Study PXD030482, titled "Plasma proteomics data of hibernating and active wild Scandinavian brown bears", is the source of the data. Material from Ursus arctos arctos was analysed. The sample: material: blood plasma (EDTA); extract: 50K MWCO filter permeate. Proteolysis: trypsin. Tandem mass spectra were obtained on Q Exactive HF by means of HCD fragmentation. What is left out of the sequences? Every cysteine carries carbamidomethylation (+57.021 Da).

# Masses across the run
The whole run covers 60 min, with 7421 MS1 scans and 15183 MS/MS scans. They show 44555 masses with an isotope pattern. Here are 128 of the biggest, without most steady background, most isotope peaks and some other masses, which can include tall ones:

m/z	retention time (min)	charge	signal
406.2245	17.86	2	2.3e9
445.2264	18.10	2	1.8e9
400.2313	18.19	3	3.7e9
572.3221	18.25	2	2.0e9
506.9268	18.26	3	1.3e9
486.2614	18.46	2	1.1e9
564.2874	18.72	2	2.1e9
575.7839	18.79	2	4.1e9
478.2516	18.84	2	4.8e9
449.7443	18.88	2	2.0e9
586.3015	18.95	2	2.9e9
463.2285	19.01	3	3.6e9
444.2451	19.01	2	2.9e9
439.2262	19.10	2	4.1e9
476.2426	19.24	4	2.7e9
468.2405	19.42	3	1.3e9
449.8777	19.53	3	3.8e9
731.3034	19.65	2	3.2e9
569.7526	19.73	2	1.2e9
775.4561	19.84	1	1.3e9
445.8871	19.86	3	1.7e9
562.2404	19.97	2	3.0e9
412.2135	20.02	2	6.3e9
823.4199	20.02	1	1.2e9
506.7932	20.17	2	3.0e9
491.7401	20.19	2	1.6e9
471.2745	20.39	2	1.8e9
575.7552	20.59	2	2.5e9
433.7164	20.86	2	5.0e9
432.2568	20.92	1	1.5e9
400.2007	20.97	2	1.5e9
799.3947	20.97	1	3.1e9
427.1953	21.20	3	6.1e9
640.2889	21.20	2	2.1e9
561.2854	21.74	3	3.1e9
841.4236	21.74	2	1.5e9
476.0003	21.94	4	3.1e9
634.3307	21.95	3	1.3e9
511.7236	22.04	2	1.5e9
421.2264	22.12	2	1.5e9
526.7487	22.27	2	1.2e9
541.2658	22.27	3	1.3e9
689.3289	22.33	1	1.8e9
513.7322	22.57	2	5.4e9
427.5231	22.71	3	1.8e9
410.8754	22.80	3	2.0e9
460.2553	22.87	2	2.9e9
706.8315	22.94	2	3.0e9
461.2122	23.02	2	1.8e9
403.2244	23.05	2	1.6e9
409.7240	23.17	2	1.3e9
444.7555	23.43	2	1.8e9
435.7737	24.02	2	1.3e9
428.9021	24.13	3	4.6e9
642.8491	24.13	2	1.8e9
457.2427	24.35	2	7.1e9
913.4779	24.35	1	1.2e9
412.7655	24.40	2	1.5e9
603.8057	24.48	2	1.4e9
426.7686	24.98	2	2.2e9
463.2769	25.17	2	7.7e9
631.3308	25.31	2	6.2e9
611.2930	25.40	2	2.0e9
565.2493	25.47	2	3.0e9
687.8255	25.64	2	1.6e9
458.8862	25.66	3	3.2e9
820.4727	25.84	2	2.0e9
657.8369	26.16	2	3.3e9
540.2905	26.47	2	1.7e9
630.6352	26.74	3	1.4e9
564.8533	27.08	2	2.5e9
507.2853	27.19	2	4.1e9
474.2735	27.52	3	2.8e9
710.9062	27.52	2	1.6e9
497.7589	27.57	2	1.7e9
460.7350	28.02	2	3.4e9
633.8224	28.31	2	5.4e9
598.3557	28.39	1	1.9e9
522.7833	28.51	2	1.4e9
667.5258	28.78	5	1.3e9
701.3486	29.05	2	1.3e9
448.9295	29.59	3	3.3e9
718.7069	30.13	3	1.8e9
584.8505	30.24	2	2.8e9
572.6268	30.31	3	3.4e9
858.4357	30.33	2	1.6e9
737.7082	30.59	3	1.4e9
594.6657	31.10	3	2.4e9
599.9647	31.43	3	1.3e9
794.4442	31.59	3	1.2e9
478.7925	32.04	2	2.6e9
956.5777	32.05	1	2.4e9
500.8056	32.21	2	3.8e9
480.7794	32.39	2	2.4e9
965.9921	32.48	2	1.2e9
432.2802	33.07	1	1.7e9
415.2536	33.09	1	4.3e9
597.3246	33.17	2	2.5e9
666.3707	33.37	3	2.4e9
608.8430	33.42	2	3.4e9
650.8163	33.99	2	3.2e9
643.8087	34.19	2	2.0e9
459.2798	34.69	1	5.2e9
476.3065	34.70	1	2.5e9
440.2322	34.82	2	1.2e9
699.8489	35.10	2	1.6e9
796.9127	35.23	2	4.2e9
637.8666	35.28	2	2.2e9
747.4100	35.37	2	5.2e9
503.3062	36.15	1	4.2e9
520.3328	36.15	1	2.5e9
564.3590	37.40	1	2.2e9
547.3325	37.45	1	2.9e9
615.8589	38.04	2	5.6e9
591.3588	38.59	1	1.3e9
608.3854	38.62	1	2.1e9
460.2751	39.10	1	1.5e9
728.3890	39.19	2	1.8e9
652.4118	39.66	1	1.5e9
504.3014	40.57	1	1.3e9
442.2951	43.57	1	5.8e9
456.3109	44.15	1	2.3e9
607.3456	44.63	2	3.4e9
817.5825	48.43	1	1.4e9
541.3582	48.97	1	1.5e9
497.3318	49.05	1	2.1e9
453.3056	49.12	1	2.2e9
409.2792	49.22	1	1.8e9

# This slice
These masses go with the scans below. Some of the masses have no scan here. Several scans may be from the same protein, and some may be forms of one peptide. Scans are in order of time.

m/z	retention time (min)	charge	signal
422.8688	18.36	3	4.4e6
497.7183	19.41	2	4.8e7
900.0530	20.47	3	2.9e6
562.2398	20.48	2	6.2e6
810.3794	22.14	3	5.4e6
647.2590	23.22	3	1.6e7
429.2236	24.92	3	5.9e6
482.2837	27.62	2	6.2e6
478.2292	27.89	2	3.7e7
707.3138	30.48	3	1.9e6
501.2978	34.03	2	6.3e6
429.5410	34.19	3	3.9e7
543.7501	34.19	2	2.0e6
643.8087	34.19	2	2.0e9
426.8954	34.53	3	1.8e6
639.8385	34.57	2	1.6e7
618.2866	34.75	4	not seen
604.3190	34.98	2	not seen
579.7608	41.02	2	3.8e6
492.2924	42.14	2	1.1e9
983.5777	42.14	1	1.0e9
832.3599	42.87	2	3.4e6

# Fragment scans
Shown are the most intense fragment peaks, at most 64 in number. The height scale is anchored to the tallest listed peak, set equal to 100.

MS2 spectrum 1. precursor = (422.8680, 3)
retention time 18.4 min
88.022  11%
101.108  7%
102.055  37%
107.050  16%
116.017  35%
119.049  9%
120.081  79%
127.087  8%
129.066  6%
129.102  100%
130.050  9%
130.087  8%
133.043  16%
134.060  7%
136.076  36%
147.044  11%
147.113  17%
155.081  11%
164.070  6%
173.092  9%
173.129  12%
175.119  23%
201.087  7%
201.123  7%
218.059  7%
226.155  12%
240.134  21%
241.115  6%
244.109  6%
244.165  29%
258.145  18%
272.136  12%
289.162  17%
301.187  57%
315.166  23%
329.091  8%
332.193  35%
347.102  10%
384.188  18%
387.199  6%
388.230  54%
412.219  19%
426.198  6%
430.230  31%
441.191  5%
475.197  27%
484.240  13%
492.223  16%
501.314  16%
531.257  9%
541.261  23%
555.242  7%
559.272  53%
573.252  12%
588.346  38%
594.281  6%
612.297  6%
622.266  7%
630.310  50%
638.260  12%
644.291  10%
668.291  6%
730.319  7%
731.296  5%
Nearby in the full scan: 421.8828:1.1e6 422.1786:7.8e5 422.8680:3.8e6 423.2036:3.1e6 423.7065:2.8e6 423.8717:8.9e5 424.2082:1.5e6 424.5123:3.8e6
Fragment matches: y1 175.119 | y2 289.162 | y3 388.230 | y4 501.314 | y5 588.346 | y2-NH3 272.136 | a1 101.108 | Imm-E 102.055 | Imm-C(cam) 133.043
Top hit: KCCTESLVNR
Reliability: 90%
Runners-up: none found
Source protein: Albumin (ALB, A0A384C9B0, Ursus maritimus)

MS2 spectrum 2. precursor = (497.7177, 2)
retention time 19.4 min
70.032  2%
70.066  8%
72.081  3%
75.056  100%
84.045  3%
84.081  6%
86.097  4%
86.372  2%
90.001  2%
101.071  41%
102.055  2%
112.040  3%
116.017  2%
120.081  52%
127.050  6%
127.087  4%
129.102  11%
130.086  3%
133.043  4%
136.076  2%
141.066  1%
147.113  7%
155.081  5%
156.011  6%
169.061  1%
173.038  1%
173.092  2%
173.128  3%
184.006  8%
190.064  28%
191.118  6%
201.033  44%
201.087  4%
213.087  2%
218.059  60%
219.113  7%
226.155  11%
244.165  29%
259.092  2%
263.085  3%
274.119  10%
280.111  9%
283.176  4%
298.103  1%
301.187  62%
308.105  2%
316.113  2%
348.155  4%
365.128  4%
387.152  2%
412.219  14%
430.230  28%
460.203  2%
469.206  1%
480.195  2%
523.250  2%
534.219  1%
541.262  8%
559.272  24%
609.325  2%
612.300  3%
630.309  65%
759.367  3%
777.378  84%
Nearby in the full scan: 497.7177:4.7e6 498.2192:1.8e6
Fragment matches: y1 147.113 | y2 244.165 | y3 301.187 | y4 430.230 | y5 559.272 | y6 630.309 | y7 777.378 | y8^2+ 469.206 | b2 218.059 | b3 365.128 | y1-H2O 129.102 | y1-NH3 130.086 | y2-H2O 226.155 | y3-H2O 283.176 | y4-H2O 412.219 | y5-H2O 541.262 | y6-H2O 612.300 | y7-H2O 759.367 | y8-H2O^2+ 460.203 | a2 190.064 | int. GP-CO 127.087 | int. GP 155.081 | int. AE-CO 173.092 | int. FA-CO 191.118 | int. AE 201.087 | int. FA 219.113 | int. EE 259.092 | int. CF-CO 280.111 | int. EEG-H2O 298.103 | int. CF 308.105 | int. EEG 316.113 | int. FAE 348.155 | int. AEEG 387.152 | Imm-P 70.066 | Imm-E-H2O 84.045 | Imm-K-NH3 84.081 | Imm-E 102.055 | Imm-F 120.081 | Imm-C(cam) 133.043
Top hit: GCFAEEGPK
Reliability: 99%
Runners-up: none found
Source protein: Albumin (ALB, A0A384C9B0, Ursus maritimus)

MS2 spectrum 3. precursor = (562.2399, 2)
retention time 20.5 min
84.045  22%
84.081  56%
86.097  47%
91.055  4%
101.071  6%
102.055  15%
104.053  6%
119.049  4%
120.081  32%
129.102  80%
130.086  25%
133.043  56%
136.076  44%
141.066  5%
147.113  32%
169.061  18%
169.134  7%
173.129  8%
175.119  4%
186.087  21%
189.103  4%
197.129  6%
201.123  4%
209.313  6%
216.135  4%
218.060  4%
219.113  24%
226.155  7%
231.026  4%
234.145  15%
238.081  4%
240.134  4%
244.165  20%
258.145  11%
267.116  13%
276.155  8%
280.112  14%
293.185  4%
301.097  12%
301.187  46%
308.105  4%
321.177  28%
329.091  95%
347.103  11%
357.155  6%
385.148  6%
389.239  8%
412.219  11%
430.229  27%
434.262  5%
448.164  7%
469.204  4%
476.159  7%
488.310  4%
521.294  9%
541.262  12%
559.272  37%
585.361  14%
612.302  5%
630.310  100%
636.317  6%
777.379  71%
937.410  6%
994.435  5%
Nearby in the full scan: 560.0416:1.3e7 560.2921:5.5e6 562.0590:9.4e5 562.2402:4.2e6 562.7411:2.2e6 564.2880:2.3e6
Compared with scan 2, the neutral mass is about 129.04 Da heavier. Shared peaks include that scan's y1, y2, y3, y4, y5, y6, y7 and y8^2+. Shifted by that mass: scan 2's b2 to 347.103 (b3 here).
Fragment matches: y1 147.113 | y2 244.165 | y3 301.187 | y4 430.229 | y5 559.272 | y6 630.310 | y7 777.379 | y8 937.410 | y8^2+ 469.204 | y9 994.435 | b3 347.103 | y1-H2O 129.102 | y1-NH3 130.086 | y2-H2O 226.155 | y4-H2O 412.219 | y5-H2O 541.262 | y6-H2O 612.302 | b2-H2O 169.061 | b3-H2O 329.091 | b4-H2O 476.159 | a1 102.055 | int. GC 218.060 | int. FA 219.113 | int. CF-CO 280.112 | int. CF 308.105 | Imm-E-H2O 84.045 | Imm-K-NH3 84.081 | Imm-F 120.081 | Imm-C(cam) 133.043
Top hit: EGCFAEEGPK
Reliability: 99%
Runners-up: none found
Source protein: Albumin (ALB, A0A384C9B0, Ursus maritimus)

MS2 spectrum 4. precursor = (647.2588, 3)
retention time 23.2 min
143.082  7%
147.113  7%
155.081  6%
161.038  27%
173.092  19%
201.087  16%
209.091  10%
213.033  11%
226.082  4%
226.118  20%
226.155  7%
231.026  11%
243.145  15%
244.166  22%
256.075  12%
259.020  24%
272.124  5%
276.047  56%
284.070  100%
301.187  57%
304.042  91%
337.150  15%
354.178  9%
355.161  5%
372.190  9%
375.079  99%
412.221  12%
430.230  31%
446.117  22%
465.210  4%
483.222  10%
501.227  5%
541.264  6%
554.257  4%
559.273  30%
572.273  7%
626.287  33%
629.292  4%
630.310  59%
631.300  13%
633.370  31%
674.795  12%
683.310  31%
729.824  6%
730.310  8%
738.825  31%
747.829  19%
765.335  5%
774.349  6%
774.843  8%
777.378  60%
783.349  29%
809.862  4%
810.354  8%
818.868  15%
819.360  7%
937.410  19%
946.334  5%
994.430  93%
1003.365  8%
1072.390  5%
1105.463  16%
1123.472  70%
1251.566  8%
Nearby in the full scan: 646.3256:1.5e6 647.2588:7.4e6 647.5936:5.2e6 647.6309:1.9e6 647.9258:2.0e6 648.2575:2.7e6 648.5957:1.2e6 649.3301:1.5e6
Fragment matches: no assignments
Top hit: unknown

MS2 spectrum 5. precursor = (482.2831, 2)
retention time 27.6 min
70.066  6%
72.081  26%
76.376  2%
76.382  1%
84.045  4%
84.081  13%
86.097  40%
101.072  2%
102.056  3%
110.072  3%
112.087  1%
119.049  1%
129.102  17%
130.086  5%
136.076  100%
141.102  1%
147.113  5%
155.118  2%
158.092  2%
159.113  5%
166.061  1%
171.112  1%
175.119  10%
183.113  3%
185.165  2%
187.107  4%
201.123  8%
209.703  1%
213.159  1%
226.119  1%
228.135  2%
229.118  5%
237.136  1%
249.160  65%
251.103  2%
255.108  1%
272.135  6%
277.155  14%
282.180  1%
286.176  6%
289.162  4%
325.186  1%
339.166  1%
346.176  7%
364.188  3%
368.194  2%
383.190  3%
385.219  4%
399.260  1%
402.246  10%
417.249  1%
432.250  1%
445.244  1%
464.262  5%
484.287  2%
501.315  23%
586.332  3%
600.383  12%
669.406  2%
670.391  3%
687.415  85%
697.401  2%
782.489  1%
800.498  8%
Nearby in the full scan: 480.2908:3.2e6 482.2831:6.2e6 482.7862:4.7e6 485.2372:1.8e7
Fragment matches: y1 175.119 | y2 289.162 | y3 402.246 | y4 501.315 | y5 600.383 | y6 687.415 | y7 800.498 | b2 277.155 | b3 364.188 | y1-NH3 158.092 | y2-NH3 272.135 | y3-NH3 385.219 | y4-NH3 484.287 | y6-H2O 669.406 | y6-NH3 670.391 | y7-H2O 782.489 | b3-H2O 346.176 | b4-H2O 445.244 | a2 249.160 | int. SV-CO 159.113 | int. LS-H2O 183.113 | int. VL-CO 185.165 | int. SV 187.107 | int. LS 201.123 | int. VL 213.159 | int. LN 228.135 | int. SVV 286.176 | int. LSVV 399.260 | Imm-V 72.081 | Imm-L/I 86.097 | Imm-R-NH3 112.087 | Imm-Y 136.076
Top hit: YLSVVLNR
Reliability: 99%
Runners-up: none found
Source protein: Albumin (ALB, A0A384C9B0, Ursus maritimus)

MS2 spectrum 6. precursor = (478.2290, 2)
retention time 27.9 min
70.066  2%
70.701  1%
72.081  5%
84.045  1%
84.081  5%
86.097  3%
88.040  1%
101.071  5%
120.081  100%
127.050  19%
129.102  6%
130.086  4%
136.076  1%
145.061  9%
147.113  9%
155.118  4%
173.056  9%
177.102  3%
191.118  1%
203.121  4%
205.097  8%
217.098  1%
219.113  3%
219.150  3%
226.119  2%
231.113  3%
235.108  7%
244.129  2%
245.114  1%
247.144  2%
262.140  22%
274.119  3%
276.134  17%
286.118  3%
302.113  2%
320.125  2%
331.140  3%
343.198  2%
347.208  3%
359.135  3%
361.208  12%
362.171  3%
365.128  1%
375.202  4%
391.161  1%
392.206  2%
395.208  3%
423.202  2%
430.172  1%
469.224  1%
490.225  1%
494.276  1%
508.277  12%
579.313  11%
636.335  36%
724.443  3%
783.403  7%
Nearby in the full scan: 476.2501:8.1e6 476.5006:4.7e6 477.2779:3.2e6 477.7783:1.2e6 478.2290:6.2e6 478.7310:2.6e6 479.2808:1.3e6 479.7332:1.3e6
Fragment matches: y1 147.113 | y2 262.140 | y3 361.208 | y4 508.277 | y5 579.313 | y6 636.335 | y7 783.403 | y7^2+ 392.206 | b2 173.056 | b3 320.125 | y1-H2O 129.102 | y1-NH3 130.086 | y2-H2O 244.129 | y2-NH3 245.114 | y3-H2O 343.198 | b3-H2O 302.113 | b4-H2O 359.135 | b5-H2O 430.172 | a2 145.061 | precursor-H2O^2+ 469.224 | int. FG-CO 177.102 | int. AF-CO 191.118 | int. FG 205.097 | int. AF 219.113 | int. FV-CO 219.150 | int. FV 247.144 | int. FGA 276.134 | int. FVD 362.171 | int. GAFV 375.202 | int. DFGA 391.161 | int. FGAF 423.202 | Imm-V 72.081 | Imm-K-NH3 84.081 | Imm-D 88.040 | Imm-F 120.081
Top hit: GDFGAFVDK
Reliability: 99%
Runners-up: none found
Source protein: Albumin (ALB, A0A384C9B0, Ursus maritimus)

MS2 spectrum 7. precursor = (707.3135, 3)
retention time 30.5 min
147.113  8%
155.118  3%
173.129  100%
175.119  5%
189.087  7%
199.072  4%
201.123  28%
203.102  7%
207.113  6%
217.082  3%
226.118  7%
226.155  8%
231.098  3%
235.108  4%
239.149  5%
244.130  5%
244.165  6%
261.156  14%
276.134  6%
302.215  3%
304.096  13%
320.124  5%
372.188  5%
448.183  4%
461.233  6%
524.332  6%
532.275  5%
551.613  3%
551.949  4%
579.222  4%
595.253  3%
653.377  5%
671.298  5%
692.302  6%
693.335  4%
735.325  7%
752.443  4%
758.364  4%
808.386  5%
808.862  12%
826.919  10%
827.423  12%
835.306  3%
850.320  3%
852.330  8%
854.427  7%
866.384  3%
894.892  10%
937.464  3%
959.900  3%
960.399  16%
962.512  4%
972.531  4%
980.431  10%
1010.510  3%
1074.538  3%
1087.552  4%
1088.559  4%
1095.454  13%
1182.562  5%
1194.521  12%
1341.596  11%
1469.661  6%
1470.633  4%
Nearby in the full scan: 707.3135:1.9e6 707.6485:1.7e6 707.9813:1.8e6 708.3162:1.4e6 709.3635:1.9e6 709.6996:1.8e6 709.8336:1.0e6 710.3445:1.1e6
Fragment matches: y1 147.113 | y2 261.156 | y4 461.233 | y5 532.275 | y6 692.302 | y7 852.330 | y8 980.431 | y9 1095.454 | y10 1194.521 | y11 1341.596 | y11^2+ 671.298 | y13 1469.661 | y13^2+ 735.325 | y14^2+ 808.862 | y15^2+ 866.384 | y16^2+ 894.892 | y17^2+ 960.399 | b2 201.123 | y2-NH3 244.130 | y3-H2O 372.188 | y7-NH3 835.306 | a2 173.129 | int. FGA 276.134 | int. MGD 304.096 | int. GDF 320.124
Top hit: TVMGDFGAFVDKCCAAENK
Reliability: 99%
Runners-up: none found
Source protein: Albumin (ALB, A0A384C9B0, Ursus maritimus)

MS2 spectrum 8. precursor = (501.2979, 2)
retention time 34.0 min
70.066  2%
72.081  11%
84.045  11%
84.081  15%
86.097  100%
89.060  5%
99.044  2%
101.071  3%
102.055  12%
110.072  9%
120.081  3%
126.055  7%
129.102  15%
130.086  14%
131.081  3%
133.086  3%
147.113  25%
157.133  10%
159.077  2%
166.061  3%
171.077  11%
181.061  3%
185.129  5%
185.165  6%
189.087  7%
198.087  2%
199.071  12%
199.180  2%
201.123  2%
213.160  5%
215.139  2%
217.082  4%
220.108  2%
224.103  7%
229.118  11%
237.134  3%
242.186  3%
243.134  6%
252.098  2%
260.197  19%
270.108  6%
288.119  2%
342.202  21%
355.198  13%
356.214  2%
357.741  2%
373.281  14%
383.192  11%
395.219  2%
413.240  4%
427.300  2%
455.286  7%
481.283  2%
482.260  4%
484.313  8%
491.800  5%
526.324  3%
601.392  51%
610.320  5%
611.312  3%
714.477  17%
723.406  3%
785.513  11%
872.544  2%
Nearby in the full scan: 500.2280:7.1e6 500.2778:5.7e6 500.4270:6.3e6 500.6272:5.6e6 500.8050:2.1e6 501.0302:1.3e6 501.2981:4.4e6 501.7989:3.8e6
Fragment matches: y1 147.113 | y2 260.197 | y3 373.281 | y5 601.392 | y6 714.477 | y6^2+ 357.741 | y7 785.513 | y8 872.544 | b2 217.082 | b3 288.119 | y1-H2O 129.102 | y1-NH3 130.086 | y2-H2O 242.186 | y4-H2O 484.313 | b2-H2O 199.071 | b3-H2O 270.108 | b4-H2O 383.192 | b5-H2O 482.260 | a1 102.055 | a2 189.087 | int. SA-CO 131.081 | int. AL-CO 157.133 | int. SA 159.077 | int. AL 185.129 | int. LV-CO 185.165 | int. VE-CO 201.123 | int. LV 213.160 | int. EL-CO 215.139 | int. VE 229.118 | int. EL 243.134 | int. LVE 342.202 | int. ALVE 413.240 | int. LVEL 455.286 | Imm-V 72.081 | Imm-E-H2O 84.045 | Imm-K-NH3 84.081 | Imm-L/I 86.097
Top hit: Q[Deamidated]SALVELLK
Reliability: 99%
Runners-up: none found
Source protein: Albumin (ALB, A0A384C9B0, Ursus maritimus)

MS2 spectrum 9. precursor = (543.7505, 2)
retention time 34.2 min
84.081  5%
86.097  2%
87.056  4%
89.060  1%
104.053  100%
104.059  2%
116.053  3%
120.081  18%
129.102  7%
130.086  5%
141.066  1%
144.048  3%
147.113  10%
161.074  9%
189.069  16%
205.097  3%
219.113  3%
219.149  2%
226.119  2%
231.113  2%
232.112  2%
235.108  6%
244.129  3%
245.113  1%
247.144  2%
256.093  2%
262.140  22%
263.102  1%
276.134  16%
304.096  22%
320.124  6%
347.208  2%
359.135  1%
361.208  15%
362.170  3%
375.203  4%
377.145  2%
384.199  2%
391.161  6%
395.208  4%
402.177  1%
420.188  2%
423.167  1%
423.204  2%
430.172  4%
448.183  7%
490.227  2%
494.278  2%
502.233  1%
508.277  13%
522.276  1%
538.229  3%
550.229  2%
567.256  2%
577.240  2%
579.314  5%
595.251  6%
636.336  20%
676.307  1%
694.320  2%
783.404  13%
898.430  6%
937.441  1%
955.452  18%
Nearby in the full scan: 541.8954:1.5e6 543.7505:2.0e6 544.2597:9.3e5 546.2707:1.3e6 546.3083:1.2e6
Against scan 6, the neutral mass is about 131.04 Da heavier. Shared peaks include scan 6's y1, y2, y3, y4, y5, y6 and y7. Moved by the same mass: that scan's b2 to 304.096 (b3 here).
Fragment matches: y1 147.113 | y2 262.140 | y3 361.208 | y4 508.277 | y5 579.314 | y6 636.336 | y7 783.404 | y8 898.430 | y9 955.452 | b2 189.069 | b3 304.096 | y1-H2O 129.102 | y1-NH3 130.086 | y2-H2O 244.129 | y2-NH3 245.113 | y9-H2O 937.441 | a2 161.074 | int. FG 205.097 | int. AF 219.113 | int. FV-CO 219.149 | int. DF-CO 235.108 | int. FV 247.144 | int. DF 263.102 | int. FGA 276.134 | int. GDF 320.124 | int. FVD 362.170 | int. GAFV 375.203 | int. GDFG 377.145 | int. DFGA 391.161 | int. FGAF 423.204 | Imm-K-NH3 84.081 | Imm-M 104.053 | Imm-F 120.081
Top hit: MGDFGAFVDK
Reliability: 99%
Runners-up: none found
Source protein: Albumin (ALB, A0A384C9B0, Ursus maritimus)

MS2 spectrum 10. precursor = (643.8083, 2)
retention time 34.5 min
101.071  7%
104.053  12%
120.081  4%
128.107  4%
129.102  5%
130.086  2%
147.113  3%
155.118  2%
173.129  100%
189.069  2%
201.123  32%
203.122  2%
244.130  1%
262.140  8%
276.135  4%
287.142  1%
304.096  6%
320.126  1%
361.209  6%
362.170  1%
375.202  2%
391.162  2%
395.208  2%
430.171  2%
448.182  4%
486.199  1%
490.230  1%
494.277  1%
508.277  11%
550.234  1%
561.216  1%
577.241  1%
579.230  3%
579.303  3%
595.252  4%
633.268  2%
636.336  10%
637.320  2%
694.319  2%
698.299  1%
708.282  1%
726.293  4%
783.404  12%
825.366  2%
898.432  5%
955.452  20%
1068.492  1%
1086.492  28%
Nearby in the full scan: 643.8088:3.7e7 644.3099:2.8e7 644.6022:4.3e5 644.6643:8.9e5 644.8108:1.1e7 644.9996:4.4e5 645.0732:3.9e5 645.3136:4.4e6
Relative to scan 9, this peptide measures about 200.12 Da heavier. The two peak together, so the shorter may have broken off the longer in the ion source. Recurring here: scan 9's y1, y2, y3, y4, y6, y7, y8 and y9.
Fragment matches: y1 147.113 | y2 262.140 | y3 361.209 | y4 508.277 | y6 636.336 | y7 783.404 | y8 898.432 | y9 955.452 | y10 1086.492 | b2 201.123 | y1-H2O 129.102 | y1-NH3 130.086 | y2-H2O 244.130 | y10-H2O 1068.492 | b5-H2O 486.199 | b6-H2O 633.268 | a2 173.129 | int. MG 189.069 | int. FGA 276.135 | int. MGD 304.096 | int. GDF 320.126 | int. FVD 362.170 | int. GAFV 375.202 | int. DFGA 391.162 | Imm-M 104.053 | Imm-F 120.081
Top hit: TVMGDFGAFVDK
Reliability: 99%
Runners-up: none found
Source protein: Albumin (ALB, A0A384C9B0, Ursus maritimus)

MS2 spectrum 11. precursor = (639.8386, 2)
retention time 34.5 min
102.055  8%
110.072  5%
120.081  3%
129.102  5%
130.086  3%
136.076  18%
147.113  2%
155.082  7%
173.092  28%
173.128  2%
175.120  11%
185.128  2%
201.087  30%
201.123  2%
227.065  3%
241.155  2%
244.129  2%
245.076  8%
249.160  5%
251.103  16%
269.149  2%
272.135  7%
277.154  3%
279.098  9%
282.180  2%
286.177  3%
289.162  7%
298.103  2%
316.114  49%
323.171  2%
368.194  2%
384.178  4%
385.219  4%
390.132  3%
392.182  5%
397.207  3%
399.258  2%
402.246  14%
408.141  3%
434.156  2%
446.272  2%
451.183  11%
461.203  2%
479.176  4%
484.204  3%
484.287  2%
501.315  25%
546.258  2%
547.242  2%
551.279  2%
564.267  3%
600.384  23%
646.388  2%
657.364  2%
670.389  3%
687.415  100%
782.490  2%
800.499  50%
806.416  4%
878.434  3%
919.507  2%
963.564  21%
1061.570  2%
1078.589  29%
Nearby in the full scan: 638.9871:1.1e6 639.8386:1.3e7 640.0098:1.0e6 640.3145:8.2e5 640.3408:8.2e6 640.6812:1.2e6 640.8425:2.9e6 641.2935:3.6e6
Compared with scan 5, this peptide measures about 315.11 Da heavier. Shared peaks include that scan's y1, y2, y3, y4, y5, y6 and y7.
Fragment matches: y1 175.120 | y2 289.162 | y3 402.246 | y4 501.315 | y5 600.384 | y6 687.415 | y7 800.499 | y8 963.564 | y9 1078.589 | b2 201.087 | b3 316.114 | b4 479.176 | y2-NH3 272.135 | y3-NH3 385.219 | y4-NH3 484.287 | y6-NH3 670.389 | y7-H2O 782.490 | y9-NH3 1061.570 | b3-H2O 298.103 | a2 173.092 | a4 451.183 | int. LS-CO 173.128 | int. LS 201.123 | int. ED-H2O 227.065 | int. ED 245.076 | int. YL-CO 249.160 | int. DY-CO 251.103 | int. YL 277.154 | int. DY 279.098 | int. SVV 286.177 | int. EDY-H2O 390.132 | int. DYL 392.182 | int. LSVV 399.258 | int. EDY 408.141 | Imm-E 102.055 | Imm-Y 136.076
Top hit: AEDYLSVVLNR
Reliability: 99%
Runners-up: none found
Source protein: Albumin (ALB, A0A384C9B0, Ursus maritimus)

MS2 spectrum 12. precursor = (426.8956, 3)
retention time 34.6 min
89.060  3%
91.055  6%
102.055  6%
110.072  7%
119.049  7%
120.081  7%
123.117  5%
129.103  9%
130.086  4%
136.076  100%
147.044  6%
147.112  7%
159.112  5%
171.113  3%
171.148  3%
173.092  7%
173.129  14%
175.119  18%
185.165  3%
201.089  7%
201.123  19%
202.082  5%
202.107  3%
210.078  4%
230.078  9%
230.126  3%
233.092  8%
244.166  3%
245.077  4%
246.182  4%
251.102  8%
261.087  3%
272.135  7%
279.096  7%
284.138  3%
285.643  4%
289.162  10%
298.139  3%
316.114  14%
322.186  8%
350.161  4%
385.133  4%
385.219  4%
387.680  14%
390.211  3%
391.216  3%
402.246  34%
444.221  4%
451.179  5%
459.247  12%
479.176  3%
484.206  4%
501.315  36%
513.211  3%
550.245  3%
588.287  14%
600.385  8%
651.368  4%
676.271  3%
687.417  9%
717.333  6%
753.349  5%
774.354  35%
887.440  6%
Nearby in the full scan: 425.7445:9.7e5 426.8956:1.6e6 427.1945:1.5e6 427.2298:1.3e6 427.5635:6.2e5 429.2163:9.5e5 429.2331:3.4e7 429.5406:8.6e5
The same neutral mass as scan 11, at another charge and at about the same time. Shared peaks include that scan's b3, b4, y1, y2, y3, y4, y5 and y6.
Fragment matches: y1 175.119 | y2 289.162 | y3 402.246 | y4 501.315 | y5 600.385 | y6 687.417 | b2 201.089 | b3 316.114 | b4 479.176 | y2-NH3 272.135 | y3-NH3 385.219 | a2 173.092 | int. LS-CO 173.129 | int. LS 201.123 | int. ED 245.077 | int. DY-CO 251.102 | int. DY 279.096 | Imm-E 102.055 | Imm-Y 136.076
Top hit: AEDYLSVVLNR
Reliability: 99%
Runners-up: none found
Source protein: Albumin (ALB, A0A384C9B0, Ursus maritimus)

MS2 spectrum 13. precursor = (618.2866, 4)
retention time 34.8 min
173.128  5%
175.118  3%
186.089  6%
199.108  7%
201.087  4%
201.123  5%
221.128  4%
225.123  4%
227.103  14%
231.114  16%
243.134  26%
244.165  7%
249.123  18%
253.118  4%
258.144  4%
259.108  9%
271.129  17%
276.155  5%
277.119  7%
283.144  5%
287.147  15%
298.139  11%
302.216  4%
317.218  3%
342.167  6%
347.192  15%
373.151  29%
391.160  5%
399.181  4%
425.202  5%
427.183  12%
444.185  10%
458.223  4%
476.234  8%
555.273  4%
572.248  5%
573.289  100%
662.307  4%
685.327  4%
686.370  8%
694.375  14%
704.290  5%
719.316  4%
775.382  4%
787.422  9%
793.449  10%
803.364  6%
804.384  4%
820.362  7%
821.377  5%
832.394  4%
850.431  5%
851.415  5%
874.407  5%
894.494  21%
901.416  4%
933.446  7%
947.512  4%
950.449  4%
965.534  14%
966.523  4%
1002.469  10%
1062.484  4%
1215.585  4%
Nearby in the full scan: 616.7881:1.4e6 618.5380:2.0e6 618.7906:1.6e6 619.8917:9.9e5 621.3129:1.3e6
Fragment matches: y2 276.155 | y3 347.192 | y4 476.234 | y5 573.289 | y5^2+ 287.147 | y6 686.370 | y7 787.422 | b2 277.119 | b3 391.160 | b18^2+ 1062.484 | y2-H2O 258.144 | y4-H2O 458.223 | y5-H2O 555.273 | b2-H2O 259.108 | b3-H2O 373.151 | b4-H2O 444.185 | a2 249.123 | int. NA 186.089 | int. PE-CO 199.108 | int. AE 201.087 | int. PE 227.103 | int. PEA 298.139 | int. PEAE 427.183
Top hit: EFNAETFTFHADLCTLPEAEK
Reliability: 90%
Runners-up: none found
Source protein: Albumin (ALB, A0A384C9B0, Ursus maritimus)

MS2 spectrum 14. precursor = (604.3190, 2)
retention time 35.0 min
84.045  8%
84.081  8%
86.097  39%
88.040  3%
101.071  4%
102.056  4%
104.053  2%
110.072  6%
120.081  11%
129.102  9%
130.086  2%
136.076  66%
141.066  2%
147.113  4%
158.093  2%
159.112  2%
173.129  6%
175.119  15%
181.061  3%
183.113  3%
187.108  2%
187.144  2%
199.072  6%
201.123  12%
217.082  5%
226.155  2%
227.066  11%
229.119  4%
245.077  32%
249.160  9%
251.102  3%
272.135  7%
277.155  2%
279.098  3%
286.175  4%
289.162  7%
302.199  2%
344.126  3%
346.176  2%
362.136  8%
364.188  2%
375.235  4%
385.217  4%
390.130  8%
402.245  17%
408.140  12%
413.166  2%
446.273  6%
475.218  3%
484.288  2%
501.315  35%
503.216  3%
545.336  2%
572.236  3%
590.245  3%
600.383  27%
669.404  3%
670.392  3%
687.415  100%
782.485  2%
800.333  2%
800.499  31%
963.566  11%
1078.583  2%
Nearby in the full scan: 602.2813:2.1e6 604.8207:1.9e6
Compared with scan 11, the neutral mass is about 71.04 Da lighter. The peaks in common include that scan's y2, y3, y4, y5, y6, y7, y8 and y9. Moved by the same mass: that scan's b3 to 245.077 (b2 here), b4 to 408.140 (b3 here).
Fragment matches: y1 175.119 | y2 289.162 | y3 402.245 | y4 501.315 | y5 600.383 | y6 687.415 | y7 800.499 | y8 963.566 | y9 1078.583 | b2 245.077 | b3 408.140 | y1-NH3 158.093 | y2-NH3 272.135 | y3-NH3 385.217 | y4-NH3 484.288 | y6-H2O 669.404 | y6-NH3 670.392 | y7-H2O 782.485 | b2-H2O 227.066 | b3-H2O 390.130 | b4-H2O 503.216 | b5-H2O 590.245 | a1 102.056 | a2 217.082 | int. SV-CO 159.112 | int. LS-CO 173.129 | int. LS-H2O 183.113 | int. SV 187.108 | int. LS 201.123 | int. YL-CO 249.160 | int. DY-CO 251.102 | int. YL 277.155 | int. DY 279.098 | int. SVV 286.175 | int. YLS-H2O 346.176 | int. YLS 364.188 | Imm-E-H2O 84.045 | Imm-L/I 86.097 | Imm-D 88.040 | Imm-Y 136.076
Top hit: EDYLSVVLNR
Reliability: 99%
Runners-up: none found
Source protein: Albumin (ALB, A0A384C9B0, Ursus maritimus)

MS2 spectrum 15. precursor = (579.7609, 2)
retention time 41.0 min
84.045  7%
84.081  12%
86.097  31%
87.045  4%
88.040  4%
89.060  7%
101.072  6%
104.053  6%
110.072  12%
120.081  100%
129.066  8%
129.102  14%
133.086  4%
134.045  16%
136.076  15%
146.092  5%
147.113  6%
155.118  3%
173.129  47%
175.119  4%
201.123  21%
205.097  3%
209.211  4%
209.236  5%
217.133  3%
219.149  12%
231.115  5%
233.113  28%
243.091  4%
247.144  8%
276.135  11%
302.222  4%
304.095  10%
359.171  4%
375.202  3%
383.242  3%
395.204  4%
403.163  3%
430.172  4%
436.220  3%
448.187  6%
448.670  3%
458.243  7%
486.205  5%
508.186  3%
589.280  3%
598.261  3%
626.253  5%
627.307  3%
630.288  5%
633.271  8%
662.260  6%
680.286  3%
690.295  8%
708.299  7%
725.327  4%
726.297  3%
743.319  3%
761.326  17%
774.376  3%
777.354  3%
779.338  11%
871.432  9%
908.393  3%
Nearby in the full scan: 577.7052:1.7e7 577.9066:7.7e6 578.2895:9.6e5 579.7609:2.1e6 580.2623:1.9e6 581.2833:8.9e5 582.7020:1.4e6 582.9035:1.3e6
Against scan 10, this peptide measures about 128.09 Da lighter. Recurring here: scan 10's b2. Shifted by that mass: scan 10's y2 to 134.045 (y1 here), y3 to 233.113 (y2 here).
Fragment matches: y1 134.045 | y2 233.113 | b2 201.123 | b7 708.299 | b8 779.338 | b5-H2O 486.205 | b6-H2O 633.271 | b7-H2O 690.295 | b8-H2O 761.326 | b9-H2O 908.393 | a2 173.129 | int. GA-CO 101.072 | int. GA 129.066 | int. FG 205.097 | int. FV-CO 219.149 | int. VM 231.115 | int. FV 247.144 | int. FGA 276.135 | int. MGD 304.095 | int. GAFV 375.202 | int. VMGD 403.163 | Imm-D 88.040 | Imm-M 104.053 | Imm-F 120.081
Top hit: TVMGDFGAFVD
Reliability: 99%
Runners-up: none found
Source protein: Albumin (ALB, A0A384C9B0, Ursus maritimus)

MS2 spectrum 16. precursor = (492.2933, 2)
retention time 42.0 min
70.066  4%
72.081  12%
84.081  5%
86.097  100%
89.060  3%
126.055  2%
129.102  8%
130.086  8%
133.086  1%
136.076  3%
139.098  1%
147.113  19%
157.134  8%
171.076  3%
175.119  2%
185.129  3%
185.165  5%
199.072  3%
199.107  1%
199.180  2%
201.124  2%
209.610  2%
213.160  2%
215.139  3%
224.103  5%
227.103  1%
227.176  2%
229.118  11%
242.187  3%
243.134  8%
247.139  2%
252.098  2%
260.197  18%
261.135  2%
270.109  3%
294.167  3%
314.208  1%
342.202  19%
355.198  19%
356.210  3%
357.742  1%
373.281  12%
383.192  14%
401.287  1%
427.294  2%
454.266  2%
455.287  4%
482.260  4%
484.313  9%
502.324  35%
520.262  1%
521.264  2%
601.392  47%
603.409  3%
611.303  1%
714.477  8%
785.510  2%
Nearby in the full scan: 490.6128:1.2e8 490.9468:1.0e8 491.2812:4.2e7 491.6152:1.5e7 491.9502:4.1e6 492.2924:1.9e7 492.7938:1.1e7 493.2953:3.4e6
Against scan 8, the neutral mass is about 18.01 Da lighter. The peaks in common include scan 8's y1, y2, y3, y5, y6, y6^2+ and y7. Moved by the same mass: scan 8's b2 to 199.072, b3 to 270.109.
Fragment matches: y1 147.113 | y2 260.197 | y3 373.281 | y4 502.324 | y5 601.392 | y6 714.477 | y6^2+ 357.742 | y7 785.510 | b2 199.072 | b3 270.109 | b4 383.192 | b5 482.260 | b6 611.303 | y1-H2O 129.102 | y1-NH3 130.086 | y2-H2O 242.187 | y4-H2O 484.313 | b3-H2O 252.098 | a2 171.076 | a4 355.198 | a5 454.266 | int. AL-CO 157.134 | int. AL 185.129 | int. LV-CO 185.165 | int. LL-CO 199.180 | int. VE-CO 201.124 | int. LV 213.160 | int. EL-CO 215.139 | int. LL 227.176 | int. VE 229.118 | int. EL 243.134 | int. LVE 342.202 | int. LVEL 455.287 | Imm-V 72.081 | Imm-K-NH3 84.081 | Imm-L/I 86.097
Top hit: [Gln->pyro-Glu]-QSALVELLK
Reliability: 99%
Runners-up: none found
Source protein: Albumin (ALB, A0A384C9B0, Ursus maritimus)

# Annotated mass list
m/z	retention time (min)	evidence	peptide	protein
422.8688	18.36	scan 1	KCCTESLVNR	ALB
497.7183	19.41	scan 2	GCFAEEGPK	ALB
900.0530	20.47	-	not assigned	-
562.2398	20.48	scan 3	EGCFAEEGPK	ALB
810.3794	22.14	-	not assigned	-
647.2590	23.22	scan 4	not assigned	-
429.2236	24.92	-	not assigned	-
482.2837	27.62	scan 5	YLSVVLNR	ALB
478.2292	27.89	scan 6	GDFGAFVDK	ALB
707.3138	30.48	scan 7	TVMGDFGAFVDKCCAAENK	ALB
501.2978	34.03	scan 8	Q[Deamidated]SALVELLK	ALB
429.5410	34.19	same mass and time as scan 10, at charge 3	TVMGDFGAFVDK	ALB
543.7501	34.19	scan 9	MGDFGAFVDK	ALB
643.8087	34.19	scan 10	TVMGDFGAFVDK	ALB
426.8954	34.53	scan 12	AEDYLSVVLNR	ALB
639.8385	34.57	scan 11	AEDYLSVVLNR	ALB
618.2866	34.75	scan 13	EFNAETFTFHADLCTLPEAEK	ALB
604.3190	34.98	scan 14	EDYLSVVLNR	ALB
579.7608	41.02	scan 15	TVMGDFGAFVD	ALB
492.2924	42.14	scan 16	[Gln->pyro-Glu]-QSALVELLK	ALB
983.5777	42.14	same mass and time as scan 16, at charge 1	[Gln->pyro-Glu]-QSALVELLK	ALB
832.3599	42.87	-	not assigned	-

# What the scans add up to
- Scans 1, 2, 3, 5, 6, 7, 8, 9, 10, 11, 12, 13, 14, 15 and 16: 13 peptides of Albumin (ALB, A0A384C9B0, Ursus maritimus). These scans cover residues 473-483, 499-508, 525-545, 550-558 and 570-598 of its 608 residues.